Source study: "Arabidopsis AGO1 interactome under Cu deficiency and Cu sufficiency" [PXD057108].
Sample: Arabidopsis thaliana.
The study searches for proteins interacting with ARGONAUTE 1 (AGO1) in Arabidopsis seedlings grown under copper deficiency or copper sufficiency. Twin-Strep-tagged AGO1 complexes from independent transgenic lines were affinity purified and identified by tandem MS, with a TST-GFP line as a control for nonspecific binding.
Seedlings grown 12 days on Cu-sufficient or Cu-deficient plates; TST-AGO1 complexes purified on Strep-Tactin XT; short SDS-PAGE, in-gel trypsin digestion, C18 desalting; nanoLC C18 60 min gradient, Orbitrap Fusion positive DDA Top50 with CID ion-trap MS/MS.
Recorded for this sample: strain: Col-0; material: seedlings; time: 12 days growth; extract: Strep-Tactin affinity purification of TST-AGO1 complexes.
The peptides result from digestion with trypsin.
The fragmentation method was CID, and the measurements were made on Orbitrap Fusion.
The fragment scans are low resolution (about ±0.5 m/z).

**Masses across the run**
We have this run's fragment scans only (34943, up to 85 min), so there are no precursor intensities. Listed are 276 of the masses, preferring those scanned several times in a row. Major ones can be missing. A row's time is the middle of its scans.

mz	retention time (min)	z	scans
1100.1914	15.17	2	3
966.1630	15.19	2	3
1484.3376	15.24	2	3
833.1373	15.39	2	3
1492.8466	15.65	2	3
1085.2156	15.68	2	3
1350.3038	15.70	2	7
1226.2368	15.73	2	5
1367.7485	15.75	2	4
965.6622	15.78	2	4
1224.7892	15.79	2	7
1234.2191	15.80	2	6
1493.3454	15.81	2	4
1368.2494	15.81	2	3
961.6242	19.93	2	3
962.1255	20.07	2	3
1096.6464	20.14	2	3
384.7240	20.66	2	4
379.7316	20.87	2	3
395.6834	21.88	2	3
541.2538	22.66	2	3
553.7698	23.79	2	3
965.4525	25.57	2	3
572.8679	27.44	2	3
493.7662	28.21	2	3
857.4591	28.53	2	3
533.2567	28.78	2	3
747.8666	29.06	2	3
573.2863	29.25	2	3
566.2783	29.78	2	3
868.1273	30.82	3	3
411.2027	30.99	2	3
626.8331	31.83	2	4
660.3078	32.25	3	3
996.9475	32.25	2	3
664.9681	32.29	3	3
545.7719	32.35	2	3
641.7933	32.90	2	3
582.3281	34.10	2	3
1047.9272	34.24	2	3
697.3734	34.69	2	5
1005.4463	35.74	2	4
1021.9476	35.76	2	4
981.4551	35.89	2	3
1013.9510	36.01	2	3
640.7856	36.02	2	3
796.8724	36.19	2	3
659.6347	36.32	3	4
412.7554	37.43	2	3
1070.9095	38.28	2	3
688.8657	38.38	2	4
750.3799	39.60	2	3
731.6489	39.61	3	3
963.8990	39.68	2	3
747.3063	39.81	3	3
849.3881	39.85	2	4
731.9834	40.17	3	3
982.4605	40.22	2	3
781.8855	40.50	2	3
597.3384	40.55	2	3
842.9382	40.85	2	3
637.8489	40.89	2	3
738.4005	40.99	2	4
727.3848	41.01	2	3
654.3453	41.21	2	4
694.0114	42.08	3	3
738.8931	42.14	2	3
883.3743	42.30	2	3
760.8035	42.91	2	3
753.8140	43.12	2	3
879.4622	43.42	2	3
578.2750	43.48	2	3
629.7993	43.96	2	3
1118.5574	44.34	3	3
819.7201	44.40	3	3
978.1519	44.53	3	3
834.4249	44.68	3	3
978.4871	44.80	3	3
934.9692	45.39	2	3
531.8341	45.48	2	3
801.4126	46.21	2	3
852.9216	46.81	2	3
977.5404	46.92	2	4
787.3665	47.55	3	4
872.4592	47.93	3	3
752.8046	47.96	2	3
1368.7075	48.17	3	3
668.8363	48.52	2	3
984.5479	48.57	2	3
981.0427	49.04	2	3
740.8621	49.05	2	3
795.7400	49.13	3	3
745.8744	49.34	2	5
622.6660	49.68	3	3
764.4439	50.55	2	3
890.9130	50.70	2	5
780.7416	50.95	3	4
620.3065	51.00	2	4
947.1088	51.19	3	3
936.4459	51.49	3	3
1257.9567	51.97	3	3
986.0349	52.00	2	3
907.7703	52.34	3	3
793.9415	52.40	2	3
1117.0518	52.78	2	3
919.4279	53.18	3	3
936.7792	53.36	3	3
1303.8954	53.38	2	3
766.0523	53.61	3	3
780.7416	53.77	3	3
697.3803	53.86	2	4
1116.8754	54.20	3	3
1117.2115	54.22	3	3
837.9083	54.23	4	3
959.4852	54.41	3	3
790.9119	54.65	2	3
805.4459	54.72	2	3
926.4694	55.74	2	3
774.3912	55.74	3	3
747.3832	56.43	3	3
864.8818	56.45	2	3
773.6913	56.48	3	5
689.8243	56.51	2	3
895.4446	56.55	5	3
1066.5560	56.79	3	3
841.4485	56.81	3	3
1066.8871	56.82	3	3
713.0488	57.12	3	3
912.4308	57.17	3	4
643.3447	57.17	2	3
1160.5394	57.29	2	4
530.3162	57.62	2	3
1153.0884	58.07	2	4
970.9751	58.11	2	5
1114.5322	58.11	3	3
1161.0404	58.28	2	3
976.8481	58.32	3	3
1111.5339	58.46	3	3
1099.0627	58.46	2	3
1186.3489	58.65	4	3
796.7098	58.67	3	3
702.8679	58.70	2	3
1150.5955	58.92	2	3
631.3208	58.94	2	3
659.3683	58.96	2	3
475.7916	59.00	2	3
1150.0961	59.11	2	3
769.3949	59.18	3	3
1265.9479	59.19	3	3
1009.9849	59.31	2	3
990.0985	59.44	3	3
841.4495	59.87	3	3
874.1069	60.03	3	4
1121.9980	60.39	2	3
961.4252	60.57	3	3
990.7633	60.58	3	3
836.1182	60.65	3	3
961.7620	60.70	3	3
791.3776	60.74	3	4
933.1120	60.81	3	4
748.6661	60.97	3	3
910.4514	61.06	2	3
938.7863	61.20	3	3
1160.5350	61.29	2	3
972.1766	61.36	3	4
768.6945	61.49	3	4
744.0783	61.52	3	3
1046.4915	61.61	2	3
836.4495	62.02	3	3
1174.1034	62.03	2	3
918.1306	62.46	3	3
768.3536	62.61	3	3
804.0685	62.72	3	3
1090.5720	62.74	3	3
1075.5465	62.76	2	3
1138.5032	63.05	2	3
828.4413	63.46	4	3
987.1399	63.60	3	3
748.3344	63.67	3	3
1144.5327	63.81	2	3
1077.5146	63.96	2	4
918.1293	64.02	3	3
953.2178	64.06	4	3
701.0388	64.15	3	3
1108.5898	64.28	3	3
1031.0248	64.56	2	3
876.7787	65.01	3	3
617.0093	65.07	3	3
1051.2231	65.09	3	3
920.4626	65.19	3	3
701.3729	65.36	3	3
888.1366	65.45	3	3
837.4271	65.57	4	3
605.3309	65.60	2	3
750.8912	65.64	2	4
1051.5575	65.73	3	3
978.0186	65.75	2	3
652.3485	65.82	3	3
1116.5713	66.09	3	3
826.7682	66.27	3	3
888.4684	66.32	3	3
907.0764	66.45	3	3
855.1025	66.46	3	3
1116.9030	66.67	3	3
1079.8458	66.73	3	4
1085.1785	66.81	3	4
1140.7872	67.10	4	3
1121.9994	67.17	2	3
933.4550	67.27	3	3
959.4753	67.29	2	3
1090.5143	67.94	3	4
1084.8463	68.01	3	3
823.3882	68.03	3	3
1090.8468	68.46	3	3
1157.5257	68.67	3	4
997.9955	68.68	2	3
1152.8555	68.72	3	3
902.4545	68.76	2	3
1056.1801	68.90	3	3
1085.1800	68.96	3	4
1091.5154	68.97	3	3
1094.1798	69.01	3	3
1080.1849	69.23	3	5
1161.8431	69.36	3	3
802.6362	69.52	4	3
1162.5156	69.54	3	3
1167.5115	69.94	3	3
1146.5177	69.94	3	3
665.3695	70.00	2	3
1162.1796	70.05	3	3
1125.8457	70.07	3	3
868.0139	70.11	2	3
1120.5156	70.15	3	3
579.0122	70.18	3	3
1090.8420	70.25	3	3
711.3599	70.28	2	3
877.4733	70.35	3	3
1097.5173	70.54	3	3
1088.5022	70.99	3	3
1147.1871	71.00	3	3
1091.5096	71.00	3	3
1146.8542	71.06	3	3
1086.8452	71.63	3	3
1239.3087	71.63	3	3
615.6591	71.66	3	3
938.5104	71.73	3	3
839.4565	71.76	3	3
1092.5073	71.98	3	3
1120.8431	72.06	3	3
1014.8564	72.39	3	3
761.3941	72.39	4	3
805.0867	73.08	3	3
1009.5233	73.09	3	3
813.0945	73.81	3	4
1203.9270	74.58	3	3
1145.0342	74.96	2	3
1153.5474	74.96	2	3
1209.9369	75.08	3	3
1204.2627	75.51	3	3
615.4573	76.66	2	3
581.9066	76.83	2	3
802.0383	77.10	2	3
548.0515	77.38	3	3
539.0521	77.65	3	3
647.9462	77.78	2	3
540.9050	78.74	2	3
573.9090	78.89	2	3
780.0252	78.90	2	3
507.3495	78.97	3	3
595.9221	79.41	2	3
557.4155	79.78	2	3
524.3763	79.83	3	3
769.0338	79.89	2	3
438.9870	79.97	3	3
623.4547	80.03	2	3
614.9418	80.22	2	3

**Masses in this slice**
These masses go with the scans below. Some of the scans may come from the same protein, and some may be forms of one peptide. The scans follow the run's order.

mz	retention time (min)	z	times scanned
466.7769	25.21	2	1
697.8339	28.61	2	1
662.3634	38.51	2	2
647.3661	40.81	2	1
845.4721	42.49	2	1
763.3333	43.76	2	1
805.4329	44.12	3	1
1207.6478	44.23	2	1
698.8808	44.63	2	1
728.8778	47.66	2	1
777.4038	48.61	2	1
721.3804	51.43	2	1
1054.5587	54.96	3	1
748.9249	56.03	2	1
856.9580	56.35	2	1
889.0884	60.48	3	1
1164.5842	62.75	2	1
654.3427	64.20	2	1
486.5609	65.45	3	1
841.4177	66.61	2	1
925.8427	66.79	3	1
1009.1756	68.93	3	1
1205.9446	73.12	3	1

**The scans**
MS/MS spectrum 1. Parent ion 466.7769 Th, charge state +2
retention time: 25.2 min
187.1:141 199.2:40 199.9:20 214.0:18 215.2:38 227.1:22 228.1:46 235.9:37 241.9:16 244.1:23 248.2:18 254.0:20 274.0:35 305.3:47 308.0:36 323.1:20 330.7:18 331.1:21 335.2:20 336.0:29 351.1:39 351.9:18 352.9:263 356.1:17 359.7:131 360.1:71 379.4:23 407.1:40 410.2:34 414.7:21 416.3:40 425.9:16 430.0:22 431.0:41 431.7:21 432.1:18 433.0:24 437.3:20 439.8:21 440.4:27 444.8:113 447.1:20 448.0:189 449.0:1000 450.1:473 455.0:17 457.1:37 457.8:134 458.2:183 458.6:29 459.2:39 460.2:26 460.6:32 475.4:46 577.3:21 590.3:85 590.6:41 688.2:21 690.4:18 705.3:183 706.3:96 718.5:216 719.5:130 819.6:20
Candidate peptides:
1. TLKDGITGK (prob. 98%)
Protein: Uncharacterized protein AT4g18810 (F28A21.220, Q9SN34)
Fragment ions:
187.1 → a2 or y2-17
215.2 → b2
305.3 → y3
359.7 → y7^2+
440.4 → b4-18
457.8 → prec-18^2+
475.4 → y5
590.3 → y6
718.5 → y7
719.5 → y7 isotope

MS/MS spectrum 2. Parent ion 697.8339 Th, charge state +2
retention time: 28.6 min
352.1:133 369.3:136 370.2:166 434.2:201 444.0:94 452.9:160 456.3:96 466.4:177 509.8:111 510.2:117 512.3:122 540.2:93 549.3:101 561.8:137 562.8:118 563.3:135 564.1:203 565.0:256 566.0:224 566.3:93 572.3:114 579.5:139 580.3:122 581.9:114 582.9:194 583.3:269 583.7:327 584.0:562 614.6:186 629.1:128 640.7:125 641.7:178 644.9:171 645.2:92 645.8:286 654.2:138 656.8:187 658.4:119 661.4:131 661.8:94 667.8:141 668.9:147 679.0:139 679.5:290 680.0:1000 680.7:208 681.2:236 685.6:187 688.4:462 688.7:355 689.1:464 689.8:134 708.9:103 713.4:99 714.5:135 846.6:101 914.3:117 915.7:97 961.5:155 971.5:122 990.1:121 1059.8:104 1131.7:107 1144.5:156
Candidate peptides:
1. HLDDHEVDISSK (prob. 90%)
Protein: DnaJ protein ERDJ3B (ERDJ3B, Q9LZK5)
Fragment ions:
434.2 → y4
549.3 → y5
689.1 → prec-18^2+
914.3 → y8
961.5 → b8
1144.5 → y10

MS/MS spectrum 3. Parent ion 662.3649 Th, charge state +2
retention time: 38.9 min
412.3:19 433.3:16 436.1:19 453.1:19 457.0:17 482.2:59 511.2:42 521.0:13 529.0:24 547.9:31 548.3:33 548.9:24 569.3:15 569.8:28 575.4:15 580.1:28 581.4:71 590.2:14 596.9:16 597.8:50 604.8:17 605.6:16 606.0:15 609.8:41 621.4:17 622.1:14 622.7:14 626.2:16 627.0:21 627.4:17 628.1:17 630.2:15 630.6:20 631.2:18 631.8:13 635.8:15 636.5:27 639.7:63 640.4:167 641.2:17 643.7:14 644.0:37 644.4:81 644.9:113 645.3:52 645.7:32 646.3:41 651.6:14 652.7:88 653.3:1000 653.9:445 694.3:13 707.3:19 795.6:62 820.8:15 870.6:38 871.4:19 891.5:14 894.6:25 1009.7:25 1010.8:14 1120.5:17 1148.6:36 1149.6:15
Candidate peptides:
1. EGKDVTIVTFSK (prob. 99%)
Protein: Pyruvate dehydrogenase E1 component subunit beta-1, mitochondrial (PDH2, Q38799)
Fragment ions:
482.2 → y4
511.2 → b5-18
581.4 → y5
597.8 → y11^2+
653.3 → prec-18^2+
795.6 → y7
894.6 → y8
1009.7 → y9
1010.8 → y9 isotope

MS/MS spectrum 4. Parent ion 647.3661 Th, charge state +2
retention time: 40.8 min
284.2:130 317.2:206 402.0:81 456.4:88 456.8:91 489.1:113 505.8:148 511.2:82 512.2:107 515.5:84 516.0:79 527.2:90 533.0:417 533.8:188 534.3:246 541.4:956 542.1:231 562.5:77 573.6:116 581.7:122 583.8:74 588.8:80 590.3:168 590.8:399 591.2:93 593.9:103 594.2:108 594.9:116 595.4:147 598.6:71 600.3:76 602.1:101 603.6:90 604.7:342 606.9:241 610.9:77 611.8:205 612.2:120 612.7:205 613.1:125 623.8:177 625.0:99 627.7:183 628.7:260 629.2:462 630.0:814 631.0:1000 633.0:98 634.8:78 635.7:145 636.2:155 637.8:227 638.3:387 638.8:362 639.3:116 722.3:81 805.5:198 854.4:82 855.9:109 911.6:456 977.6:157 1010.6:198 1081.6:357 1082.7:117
Candidate peptides:
1. IVAVGDLHGDLGK (prob. 99%)
Protein: Shewanella-like protein phosphatase 1 (SLP1, Q8L774)
Fragment ions:
284.2 → b3
317.2 → y3
456.4 → y9^2+
505.8 → y10^2+
541.4 → y11^2+
590.8 → y12^2+
638.3 → prec-18^2+
805.5 → b8
854.4 → y8
911.6 → y9
977.6 → b10
1010.6 → y10
1081.6 → y11
1082.7 → y11 isotope

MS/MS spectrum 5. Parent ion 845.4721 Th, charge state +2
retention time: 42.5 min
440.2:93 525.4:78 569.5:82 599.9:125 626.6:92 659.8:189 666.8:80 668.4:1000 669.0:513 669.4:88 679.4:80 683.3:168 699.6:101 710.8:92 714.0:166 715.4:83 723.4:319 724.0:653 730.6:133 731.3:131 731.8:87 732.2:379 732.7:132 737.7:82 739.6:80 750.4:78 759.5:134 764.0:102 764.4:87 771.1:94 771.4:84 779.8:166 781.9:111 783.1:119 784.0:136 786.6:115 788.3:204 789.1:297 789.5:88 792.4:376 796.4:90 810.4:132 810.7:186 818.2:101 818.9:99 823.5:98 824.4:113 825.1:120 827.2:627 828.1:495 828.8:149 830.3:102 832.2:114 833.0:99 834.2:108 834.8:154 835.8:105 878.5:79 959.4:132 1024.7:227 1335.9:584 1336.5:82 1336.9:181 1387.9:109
Candidate peptides:
1. LLQPVDEVLNEHKR (prob. 99%)
Protein: Splicing factor-like protein 1 (SF1, Q9LU44)
Fragment ions:
440.2 → y3
569.5 → y4
668.4 → y11^2+
683.3 → y5
732.7 → y12^2+
789.1 → y13^2+
796.4 → y6
878.5 → y7-17
1024.7 → y8
1335.9 → y11
1387.9 → b12

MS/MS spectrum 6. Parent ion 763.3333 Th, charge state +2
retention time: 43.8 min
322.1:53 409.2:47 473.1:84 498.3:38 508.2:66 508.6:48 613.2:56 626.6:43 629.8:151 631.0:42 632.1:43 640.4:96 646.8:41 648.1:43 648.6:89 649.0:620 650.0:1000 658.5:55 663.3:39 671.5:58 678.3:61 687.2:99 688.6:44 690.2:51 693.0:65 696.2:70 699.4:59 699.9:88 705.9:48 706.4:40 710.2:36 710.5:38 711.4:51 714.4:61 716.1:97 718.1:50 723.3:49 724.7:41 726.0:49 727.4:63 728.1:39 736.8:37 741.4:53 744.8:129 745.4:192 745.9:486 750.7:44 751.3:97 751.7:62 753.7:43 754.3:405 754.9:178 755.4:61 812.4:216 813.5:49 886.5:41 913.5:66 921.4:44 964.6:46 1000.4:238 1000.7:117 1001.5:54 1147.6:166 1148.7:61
Candidate peptides:
1. MYNSNGGGGTPMSPR (prob. 90%)
Protein: hypothetical protein (AT9943_LOCUS23266, A0A7G2FN69)
Fragment ions:
409.2 → b3
649.0 → b6-18
727.4 → y7-18
745.4 → y7
754.3 → prec-18^2+
921.4 → b10-18

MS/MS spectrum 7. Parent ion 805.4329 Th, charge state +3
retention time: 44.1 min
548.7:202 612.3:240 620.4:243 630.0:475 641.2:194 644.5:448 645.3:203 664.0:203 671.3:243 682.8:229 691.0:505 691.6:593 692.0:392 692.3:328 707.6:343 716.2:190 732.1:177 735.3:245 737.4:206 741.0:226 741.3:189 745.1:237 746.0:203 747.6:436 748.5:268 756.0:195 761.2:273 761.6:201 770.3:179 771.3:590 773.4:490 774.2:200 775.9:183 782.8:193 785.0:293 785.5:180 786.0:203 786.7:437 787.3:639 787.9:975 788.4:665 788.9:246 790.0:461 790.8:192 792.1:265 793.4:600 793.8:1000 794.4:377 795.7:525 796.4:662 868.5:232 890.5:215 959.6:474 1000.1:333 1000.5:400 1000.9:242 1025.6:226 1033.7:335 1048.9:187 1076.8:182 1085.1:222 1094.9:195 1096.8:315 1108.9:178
Candidate peptides:
1. LSSKDSTITVGTQHSLDPLTSVK (prob. 90%)
Protein: Mitochondrial outer membrane protein porin 1 (VDAC1, Q9SRH5)
Fragment ions:
644.5 → y6
645.3 → y6 isotope
692.3 → y13^2+
792.1 → y15^2+
959.6 → y9
1000.5 → y19^2+
1085.1 → b21^2+
1096.8 → y10

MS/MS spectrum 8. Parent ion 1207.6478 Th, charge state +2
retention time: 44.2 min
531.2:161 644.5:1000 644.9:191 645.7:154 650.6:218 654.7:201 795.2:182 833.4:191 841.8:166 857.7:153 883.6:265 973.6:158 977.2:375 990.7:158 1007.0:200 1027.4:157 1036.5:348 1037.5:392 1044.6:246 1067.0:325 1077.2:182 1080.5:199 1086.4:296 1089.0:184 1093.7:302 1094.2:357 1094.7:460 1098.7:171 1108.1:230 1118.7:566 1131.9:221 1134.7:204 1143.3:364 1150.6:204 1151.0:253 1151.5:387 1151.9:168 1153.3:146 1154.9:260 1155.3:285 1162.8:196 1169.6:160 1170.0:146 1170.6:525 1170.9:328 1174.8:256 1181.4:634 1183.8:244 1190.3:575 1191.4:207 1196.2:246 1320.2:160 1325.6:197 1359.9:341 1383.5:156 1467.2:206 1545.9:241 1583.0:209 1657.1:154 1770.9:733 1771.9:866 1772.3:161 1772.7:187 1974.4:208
Candidate peptides:
1. LSSKDSTITVGTQHSLDPLTSVK (prob. 90%)
Protein: Mitochondrial outer membrane protein porin 1 (VDAC1, Q9SRH5)
Fragment ions:
531.2 → b5
644.5 → y6
1098.7 → y21-18^2+
1134.7 → b22^2+
1151.5 → y22^2+
1325.6 → y12
1583.0 → y15
1770.9 → b17
1771.9 → b17 isotope

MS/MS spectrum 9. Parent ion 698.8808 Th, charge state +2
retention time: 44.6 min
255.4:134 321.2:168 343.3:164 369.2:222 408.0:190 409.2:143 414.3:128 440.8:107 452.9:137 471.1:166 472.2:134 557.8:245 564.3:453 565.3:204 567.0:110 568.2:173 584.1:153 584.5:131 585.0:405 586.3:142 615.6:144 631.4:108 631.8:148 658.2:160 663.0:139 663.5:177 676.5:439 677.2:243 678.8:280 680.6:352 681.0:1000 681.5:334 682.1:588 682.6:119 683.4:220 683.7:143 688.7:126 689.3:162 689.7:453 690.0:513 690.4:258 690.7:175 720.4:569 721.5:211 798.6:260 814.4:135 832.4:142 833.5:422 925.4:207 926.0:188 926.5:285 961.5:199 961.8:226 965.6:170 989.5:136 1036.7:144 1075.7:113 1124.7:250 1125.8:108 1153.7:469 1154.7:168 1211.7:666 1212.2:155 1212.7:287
Candidate peptides:
1. GKSYYDVLQVPK (prob. 99%)
Protein: DnaJ protein ERDJ3B (ERDJ3B, Q9LZK5)
Fragment ions:
343.3 → y3
584.5 → y5
683.7 → y6
690.0 → prec-18^2+
798.6 → y7
926.5 → b8
1124.7 → y9
1125.8 → y9 isotope
1153.7 → b10
1154.7 → b10 isotope
1211.7 → y10

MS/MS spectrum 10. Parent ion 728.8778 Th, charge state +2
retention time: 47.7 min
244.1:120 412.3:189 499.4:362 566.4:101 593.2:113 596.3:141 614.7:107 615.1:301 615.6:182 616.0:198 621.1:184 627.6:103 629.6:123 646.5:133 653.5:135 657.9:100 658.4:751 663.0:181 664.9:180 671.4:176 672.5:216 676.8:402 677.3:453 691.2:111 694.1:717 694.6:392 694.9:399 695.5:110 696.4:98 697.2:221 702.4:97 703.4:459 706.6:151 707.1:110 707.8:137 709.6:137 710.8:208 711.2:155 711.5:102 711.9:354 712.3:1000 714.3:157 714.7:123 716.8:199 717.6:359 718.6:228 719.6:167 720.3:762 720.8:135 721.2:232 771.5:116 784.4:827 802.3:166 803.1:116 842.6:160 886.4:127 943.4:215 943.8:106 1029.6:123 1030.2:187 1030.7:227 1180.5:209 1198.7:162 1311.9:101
Candidate peptides:
1. TDLVGEFVGHTGPK (prob. 90%)
Protein: AAA-type ATPase family protein / ankyrin repeat family protein (At3g24530, Q9C5C7)
Fragment ions:
244.1 → y2
596.3 → y6
615.1 → b6
621.1 → y12^2+
720.3 → prec-18^2+
842.6 → y8

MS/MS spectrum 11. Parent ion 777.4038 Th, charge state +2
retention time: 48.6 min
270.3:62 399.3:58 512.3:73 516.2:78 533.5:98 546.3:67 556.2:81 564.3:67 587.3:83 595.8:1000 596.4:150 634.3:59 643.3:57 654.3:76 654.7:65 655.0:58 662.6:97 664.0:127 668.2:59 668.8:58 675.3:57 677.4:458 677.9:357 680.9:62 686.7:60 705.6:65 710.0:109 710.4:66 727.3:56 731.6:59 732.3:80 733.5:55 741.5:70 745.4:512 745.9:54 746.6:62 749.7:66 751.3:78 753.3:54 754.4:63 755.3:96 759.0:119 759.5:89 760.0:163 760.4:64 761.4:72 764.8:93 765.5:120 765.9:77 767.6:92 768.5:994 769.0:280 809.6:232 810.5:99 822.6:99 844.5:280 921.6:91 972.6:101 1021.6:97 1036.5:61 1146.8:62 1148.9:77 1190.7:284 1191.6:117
Candidate peptides:
1. SIFSFKVPDQNSGK (prob. 90%)
Protein: Mitochondrial outer membrane protein porin 1 (VDAC1, Q9SRH5)
Fragment ions:
516.2 → y5-17
533.5 → y5
564.3 → b5-18
677.4 → y12^2+
710.4 → b6
727.3 → y7-18
745.4 → y7
768.5 → prec-18^2+
809.6 → b7
810.5 → b7 isotope
844.5 → y8
972.6 → y9
1021.6 → b9

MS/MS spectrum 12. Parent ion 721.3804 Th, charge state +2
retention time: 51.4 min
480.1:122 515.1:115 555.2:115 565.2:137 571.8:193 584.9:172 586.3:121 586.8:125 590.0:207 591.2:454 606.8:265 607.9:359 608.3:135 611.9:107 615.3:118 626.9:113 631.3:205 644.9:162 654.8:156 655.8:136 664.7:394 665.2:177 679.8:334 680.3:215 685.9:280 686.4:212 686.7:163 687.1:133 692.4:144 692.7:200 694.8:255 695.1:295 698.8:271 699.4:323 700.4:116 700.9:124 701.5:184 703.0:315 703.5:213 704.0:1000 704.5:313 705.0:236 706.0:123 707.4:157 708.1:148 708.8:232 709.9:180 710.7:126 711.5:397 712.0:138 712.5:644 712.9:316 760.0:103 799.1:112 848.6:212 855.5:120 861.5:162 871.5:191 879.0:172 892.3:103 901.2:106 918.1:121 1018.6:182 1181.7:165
Candidate peptides:
1. LFYFDLKENPR (prob. 99%)
Protein: Transcription factor Pur-alpha 1 (PURA1, Q9SKZ1)
Fragment ions:
515.1 → y4
591.2 → y9^2+
664.7 → y10^2+
686.4 → b5
712.5 → prec-18^2+
871.5 → y7
1018.6 → y8
1181.7 → y9

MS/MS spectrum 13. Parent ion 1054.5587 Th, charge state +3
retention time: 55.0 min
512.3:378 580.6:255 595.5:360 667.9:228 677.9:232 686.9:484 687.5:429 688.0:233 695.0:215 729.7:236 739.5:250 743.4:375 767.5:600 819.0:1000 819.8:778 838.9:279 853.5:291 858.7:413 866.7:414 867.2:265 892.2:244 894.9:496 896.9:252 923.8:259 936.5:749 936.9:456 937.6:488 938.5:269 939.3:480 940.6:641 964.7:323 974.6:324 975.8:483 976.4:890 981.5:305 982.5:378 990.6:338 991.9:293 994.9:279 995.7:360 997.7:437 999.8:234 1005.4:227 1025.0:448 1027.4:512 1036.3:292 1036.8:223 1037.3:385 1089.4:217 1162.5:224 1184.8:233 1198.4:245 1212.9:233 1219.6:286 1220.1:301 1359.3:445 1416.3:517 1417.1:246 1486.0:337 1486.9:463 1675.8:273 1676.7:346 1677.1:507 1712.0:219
Candidate peptides:
1. NQIRPDGPPGGVLALPEDGN[+0.9840]LLAVGGHANPSK (prob. 45%)
2. NQIRPDGPPGGVLALPEDGNLLAVGGHANPSK at M+1 (prob. 30%)
Protein: Chorismate synthase (CBE1, Q56YR0), if the peptide is right
Fragment ions for the first candidate:
512.3 → b4
767.5 → y8
838.9 → y17^2+
866.7 → y9
936.5 → y29^3+
975.8 → b9
1037.3 → y21^2+
1089.4 → b11
1198.4 → b24^2+
1220.1 → y26^2+
1359.3 → b28^2+
1416.3 → b29^2+
1486.0 → b15
1677.1 → y17
1712.0 → b17

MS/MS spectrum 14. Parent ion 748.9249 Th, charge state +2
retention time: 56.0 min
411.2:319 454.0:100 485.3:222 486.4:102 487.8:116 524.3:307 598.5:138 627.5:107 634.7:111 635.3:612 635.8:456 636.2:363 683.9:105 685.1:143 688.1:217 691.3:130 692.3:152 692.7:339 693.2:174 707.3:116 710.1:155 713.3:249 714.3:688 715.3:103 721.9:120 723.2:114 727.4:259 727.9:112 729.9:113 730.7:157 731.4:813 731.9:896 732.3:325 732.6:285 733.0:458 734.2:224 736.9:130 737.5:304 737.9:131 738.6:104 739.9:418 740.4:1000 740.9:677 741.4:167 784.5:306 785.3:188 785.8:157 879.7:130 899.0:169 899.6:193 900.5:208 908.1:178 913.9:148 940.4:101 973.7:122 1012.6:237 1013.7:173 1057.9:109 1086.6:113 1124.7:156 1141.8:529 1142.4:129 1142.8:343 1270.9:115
Candidate peptides:
1. LNKELDFILTYK (prob. 99%)
Protein: Uncharacterized protein AT4g18810 (F28A21.220, Q9SN34)
Fragment ions:
411.2 → y3
485.3 → b4
524.3 → y4
598.5 → b5
635.3 → y10^2+
692.7 → y11^2+
713.3 → b6
740.4 → prec-18^2+
784.5 → y6
899.6 → y7
973.7 → b8
1012.6 → y8
1013.7 → y8 isotope
1086.6 → b9
1141.8 → y9

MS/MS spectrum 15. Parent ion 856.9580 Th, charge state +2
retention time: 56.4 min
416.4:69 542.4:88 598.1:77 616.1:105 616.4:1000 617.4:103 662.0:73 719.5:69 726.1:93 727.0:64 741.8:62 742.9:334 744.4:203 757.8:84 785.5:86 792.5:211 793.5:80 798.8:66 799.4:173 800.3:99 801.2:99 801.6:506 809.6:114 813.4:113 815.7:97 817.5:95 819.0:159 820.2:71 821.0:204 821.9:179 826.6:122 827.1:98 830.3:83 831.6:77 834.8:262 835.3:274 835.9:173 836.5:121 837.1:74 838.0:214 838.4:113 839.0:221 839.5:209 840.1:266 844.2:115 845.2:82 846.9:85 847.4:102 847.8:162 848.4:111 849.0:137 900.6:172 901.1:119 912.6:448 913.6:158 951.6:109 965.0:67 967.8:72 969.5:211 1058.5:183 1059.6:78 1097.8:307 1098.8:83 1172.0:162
Candidate peptides:
1. EADIIISAVGQPNMVR (prob. 90%)
Protein: Bifunctional protein FolD 4, chloroplastic (FOLD4, O65271)
Fragment ions:
542.4 → b5
616.4 → y5
617.4 → y5 isotope
744.4 → y6
801.6 → y7
813.4 → b8
848.4 → prec-18^2+
900.6 → y8
912.6 → b9
913.6 → b9 isotope
951.6 → b10-18
969.5 → b10
1058.5 → y10
1059.6 → y10 isotope
1097.8 → b11
1098.8 → b11 isotope

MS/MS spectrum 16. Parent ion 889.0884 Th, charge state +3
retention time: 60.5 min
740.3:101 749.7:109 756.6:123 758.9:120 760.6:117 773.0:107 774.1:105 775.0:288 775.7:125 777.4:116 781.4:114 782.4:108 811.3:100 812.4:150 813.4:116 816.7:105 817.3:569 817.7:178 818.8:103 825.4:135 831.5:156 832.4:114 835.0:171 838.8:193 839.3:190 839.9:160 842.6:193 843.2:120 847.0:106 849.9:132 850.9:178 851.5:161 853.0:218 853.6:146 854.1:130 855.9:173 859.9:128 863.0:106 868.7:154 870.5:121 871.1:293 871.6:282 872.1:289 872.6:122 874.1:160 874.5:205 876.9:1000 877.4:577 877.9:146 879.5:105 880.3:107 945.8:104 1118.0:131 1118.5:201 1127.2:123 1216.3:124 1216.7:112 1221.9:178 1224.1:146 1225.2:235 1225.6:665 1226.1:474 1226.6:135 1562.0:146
Candidate peptides:
1. TIDEEKEEGTDGGGTNGAMANRTIAK (prob. 90%)
Protein: CBL-interacting serine/threonine-protein kinase 23 (CIPK23, Q93VD3)
Fragment ions:
760.6 → b15^2+
817.3 → b16^2+
1225.6 → y24^2+

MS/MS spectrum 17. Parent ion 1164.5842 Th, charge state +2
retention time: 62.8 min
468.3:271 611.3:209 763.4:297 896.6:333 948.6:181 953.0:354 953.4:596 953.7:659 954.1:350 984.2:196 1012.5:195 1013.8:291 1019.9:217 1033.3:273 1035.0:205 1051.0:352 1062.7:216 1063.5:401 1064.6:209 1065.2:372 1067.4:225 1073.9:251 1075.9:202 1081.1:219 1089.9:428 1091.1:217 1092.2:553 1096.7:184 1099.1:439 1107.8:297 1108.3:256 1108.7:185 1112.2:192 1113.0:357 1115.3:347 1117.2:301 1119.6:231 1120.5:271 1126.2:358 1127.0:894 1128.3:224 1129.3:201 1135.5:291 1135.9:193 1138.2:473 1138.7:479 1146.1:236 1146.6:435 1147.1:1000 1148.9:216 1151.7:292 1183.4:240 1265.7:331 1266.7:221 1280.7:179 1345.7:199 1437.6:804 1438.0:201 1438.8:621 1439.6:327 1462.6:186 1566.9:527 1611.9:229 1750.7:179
Candidate peptides:
1. FFEPEIKGDSPELVEYIGMK (prob. 90%)
Protein: a variant or close relative of Uncharacterized protein AT4g18810 (F28A21.220, Q9SN34)
Fragment ions:
611.3 → y5
763.4 → b6
948.6 → b8
953.4 → y17^2+
1063.5 → b9
1064.6 → b9 isotope
1265.7 → y11
1266.7 → y11 isotope
1437.6 → y13

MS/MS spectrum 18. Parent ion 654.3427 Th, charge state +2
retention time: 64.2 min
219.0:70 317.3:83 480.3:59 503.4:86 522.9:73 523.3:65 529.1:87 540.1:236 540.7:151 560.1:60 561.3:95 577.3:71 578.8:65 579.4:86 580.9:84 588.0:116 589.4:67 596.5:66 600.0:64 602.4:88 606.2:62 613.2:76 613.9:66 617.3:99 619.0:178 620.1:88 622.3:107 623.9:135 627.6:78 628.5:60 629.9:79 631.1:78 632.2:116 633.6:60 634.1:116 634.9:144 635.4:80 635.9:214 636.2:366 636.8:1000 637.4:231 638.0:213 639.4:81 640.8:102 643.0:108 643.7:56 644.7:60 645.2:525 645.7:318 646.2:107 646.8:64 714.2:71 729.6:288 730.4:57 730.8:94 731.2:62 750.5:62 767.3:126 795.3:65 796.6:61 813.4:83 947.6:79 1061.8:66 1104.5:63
Candidate peptides:
1. DMNSMTVLVLGK (prob. 99%)
Protein: Translocase of chloroplast 33, chloroplastic (TOC33, O23680)
Fragment ions:
219.0 → a2
317.3 → y3
529.1 → y5
561.3 → b5-18
579.4 → b5
588.0 → y11-18^2+
645.2 → prec-18^2+
729.6 → y7
947.6 → y9
1104.5 → b10

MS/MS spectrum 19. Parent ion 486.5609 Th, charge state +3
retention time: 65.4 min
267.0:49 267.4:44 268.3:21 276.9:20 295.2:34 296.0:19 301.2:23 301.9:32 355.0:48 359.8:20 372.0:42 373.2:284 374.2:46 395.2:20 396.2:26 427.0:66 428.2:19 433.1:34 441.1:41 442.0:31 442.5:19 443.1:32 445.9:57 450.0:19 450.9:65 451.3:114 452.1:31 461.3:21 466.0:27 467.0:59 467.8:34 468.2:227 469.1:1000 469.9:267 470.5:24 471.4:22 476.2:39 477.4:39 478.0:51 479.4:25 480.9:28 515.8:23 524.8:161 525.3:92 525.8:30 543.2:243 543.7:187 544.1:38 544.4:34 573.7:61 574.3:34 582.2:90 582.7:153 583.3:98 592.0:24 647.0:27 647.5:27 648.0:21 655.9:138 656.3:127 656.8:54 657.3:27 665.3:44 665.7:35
Candidate peptides:
1. EIEFC[+57.0215]PGTDYVK (prob. 50%)
Protein: Cyclin-D2-1 (CYCD2-1, P42752), if the peptide is right
Fragment ions:
468.2 → b8^2+
525.3 → b9^2+
543.7 → y9^2+

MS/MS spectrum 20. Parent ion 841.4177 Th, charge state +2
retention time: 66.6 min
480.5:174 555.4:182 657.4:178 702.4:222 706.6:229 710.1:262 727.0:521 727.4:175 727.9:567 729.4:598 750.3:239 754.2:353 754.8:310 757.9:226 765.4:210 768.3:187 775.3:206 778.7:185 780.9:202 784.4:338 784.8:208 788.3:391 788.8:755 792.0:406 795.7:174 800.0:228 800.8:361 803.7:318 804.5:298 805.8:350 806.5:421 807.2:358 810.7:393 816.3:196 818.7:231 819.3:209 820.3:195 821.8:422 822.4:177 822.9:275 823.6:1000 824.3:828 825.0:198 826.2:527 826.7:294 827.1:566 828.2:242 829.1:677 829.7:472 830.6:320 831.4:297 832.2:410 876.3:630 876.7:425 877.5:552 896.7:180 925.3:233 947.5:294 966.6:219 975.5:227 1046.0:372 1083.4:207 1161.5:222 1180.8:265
Candidate peptides:
1. MEEIGFVFPTDIQR (prob. 60%)
Protein: DEAD-box ATP-dependent RNA helicase 58, chloroplastic (RH58, Q3E9C3), if the peptide is right
Fragment ions:
729.4 → y6
806.5 → b7
832.2 → prec-18^2+
876.3 → y7
975.5 → y8

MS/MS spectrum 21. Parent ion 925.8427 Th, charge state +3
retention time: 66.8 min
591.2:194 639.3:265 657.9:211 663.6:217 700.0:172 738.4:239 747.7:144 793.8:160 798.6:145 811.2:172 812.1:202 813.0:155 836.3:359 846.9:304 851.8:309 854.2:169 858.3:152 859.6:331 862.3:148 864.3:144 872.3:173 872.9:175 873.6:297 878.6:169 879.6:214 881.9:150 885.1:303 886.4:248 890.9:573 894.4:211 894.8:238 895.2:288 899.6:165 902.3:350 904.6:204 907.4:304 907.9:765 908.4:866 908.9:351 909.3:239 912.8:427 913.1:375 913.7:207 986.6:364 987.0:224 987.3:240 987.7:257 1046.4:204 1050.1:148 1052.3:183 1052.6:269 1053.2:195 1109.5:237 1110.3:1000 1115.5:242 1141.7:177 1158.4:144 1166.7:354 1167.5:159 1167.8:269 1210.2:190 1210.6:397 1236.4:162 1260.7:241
Candidate peptides:
1. AALTSLDMPLQ[+0.9840]GVSLPPPLADKVEPSK (prob. 50%)
2. AALTSLDMPLQGVSLPPPLADKVEPSK at M+1 (prob. 30%)
Protein: Probable mitochondrial-processing peptidase subunit alpha-1, mitochondrial (MPPalpha1, Q9ZU25), if the peptide is right
Fragment ions for the first candidate:
798.6 → b16^2+
846.9 → b17^2+
873.6 → y8
902.3 → y26^3+
986.6 → y9
987.0 → y19^2+
1052.6 → y20^2+
1110.3 → y21^2+
1166.7 → y22^2+
1210.6 → y23^2+
1260.7 → y24^2+ or y12-17

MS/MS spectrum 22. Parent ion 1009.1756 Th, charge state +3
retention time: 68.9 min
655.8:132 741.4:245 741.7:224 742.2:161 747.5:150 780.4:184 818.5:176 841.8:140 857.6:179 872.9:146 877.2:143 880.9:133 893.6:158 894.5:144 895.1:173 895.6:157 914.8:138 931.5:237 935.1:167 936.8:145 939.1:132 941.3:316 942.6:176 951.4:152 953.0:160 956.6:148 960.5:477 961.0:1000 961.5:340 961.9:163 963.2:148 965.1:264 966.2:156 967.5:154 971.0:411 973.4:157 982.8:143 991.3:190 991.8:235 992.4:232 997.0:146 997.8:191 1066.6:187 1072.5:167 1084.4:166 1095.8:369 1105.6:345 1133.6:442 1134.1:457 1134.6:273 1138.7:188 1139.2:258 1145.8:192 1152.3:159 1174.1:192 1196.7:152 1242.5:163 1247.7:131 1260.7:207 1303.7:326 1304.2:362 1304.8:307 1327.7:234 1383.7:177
Candidate peptides: unidentified

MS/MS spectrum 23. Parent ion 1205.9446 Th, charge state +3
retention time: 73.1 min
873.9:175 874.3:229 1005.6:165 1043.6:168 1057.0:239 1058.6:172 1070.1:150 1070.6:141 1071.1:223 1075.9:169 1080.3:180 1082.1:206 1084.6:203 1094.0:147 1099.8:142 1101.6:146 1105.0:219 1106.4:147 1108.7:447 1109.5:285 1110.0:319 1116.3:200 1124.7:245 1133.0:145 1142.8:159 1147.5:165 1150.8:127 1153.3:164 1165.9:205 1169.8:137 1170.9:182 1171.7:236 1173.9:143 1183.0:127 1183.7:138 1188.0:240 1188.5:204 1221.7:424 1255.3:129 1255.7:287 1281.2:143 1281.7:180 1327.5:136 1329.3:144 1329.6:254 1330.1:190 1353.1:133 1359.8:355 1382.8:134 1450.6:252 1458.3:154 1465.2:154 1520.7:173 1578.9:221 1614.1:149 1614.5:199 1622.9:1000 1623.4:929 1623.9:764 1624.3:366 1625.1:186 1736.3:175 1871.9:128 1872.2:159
Candidate peptides:
1. DSGIPFAIVRPC[+71.0371]ALTEEPAGADLIFEQGDNITGK (prob. 30%)
Protein: Uncharacterized protein AT4g18810 (F28A21.220, Q9SN34), if the peptide is right
Fragment ions:
873.9 → y17^2+
1108.7 → y10
1109.5 → y10 isotope
1110.0 → y21^2+
1221.7 → y11
1465.2 → y27^2+
1520.7 → y14

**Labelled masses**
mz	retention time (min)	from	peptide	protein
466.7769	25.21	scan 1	TLKDGITGK	F28A21.220
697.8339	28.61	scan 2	HLDDHEVDISSK	ERDJ3B
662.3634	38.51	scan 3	EGKDVTIVTFSK	PDH2
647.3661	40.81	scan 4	IVAVGDLHGDLGK	SLP1
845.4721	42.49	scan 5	LLQPVDEVLNEHKR	SF1
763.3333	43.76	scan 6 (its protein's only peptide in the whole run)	MYNSNGGGGTPMSPR	hypothetical protein (A0A7G2FN69) (rests on one peptide)
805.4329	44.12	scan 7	LSSKDSTITVGTQHSLDPLTSVK	VDAC1
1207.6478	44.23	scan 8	LSSKDSTITVGTQHSLDPLTSVK	VDAC1
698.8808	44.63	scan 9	GKSYYDVLQVPK	ERDJ3B
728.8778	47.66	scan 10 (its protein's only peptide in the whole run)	TDLVGEFVGHTGPK	AAA-type ATPase family protein / ankyrin repeat family protein (Q9C5C7) (rests on one peptide)
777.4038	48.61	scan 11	SIFSFKVPDQNSGK	VDAC1
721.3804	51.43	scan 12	LFYFDLKENPR	PURA1
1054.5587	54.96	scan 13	NQIRPDGPPGGVLALPEDGN[+0.9840]LLAVGGHANPSK (only a guess)	CBE1, if the peptide is right
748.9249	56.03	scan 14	LNKELDFILTYK	F28A21.220
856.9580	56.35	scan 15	EADIIISAVGQPNMVR	FOLD4
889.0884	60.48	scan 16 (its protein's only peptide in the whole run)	TIDEEKEEGTDGGGTNGAMANRTIAK	CIPK23 (rests on one peptide)
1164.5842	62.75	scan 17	FFEPEIKGDSPELVEYIGMK	a variant or close relative of F28A21.220
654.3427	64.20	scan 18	DMNSMTVLVLGK	TOC33
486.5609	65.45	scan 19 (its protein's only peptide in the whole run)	EIEFC[+57.0215]PGTDYVK (uncertain)	CYCD2-1, if the peptide is right (rests on one peptide)
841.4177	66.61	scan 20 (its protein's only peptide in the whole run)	MEEIGFVFPTDIQR (uncertain)	RH58, if the peptide is right (rests on one peptide)
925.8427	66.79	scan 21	AALTSLDMPLQ[+0.9840]GVSLPPPLADKVEPSK (uncertain)	MPPalpha1, if the peptide is right
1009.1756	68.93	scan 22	unassigned	-
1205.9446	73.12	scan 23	DSGIPFAIVRPC[+71.0371]ALTEEPAGADLIFEQGDNITGK (only a guess)	F28A21.220, if the peptide is right

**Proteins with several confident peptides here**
- Scans 1, 14 and 17: 3 peptides of Uncharacterized protein AT4g18810 (F28A21.220, Q9SN34) or of its close relatives. Scan 23 may belong here too.
- Scans 2 and 9: 2 peptides of DnaJ protein ERDJ3B (ERDJ3B, Q9LZK5). These scans cover residues 24-35 and 283-294 of its 346 residues.
- Scans 7, 8 and 11: 2 peptides of Mitochondrial outer membrane protein porin 1 (VDAC1, Q9SRH5). These scans cover residues 92-105 and 206-228 of its 276 residues.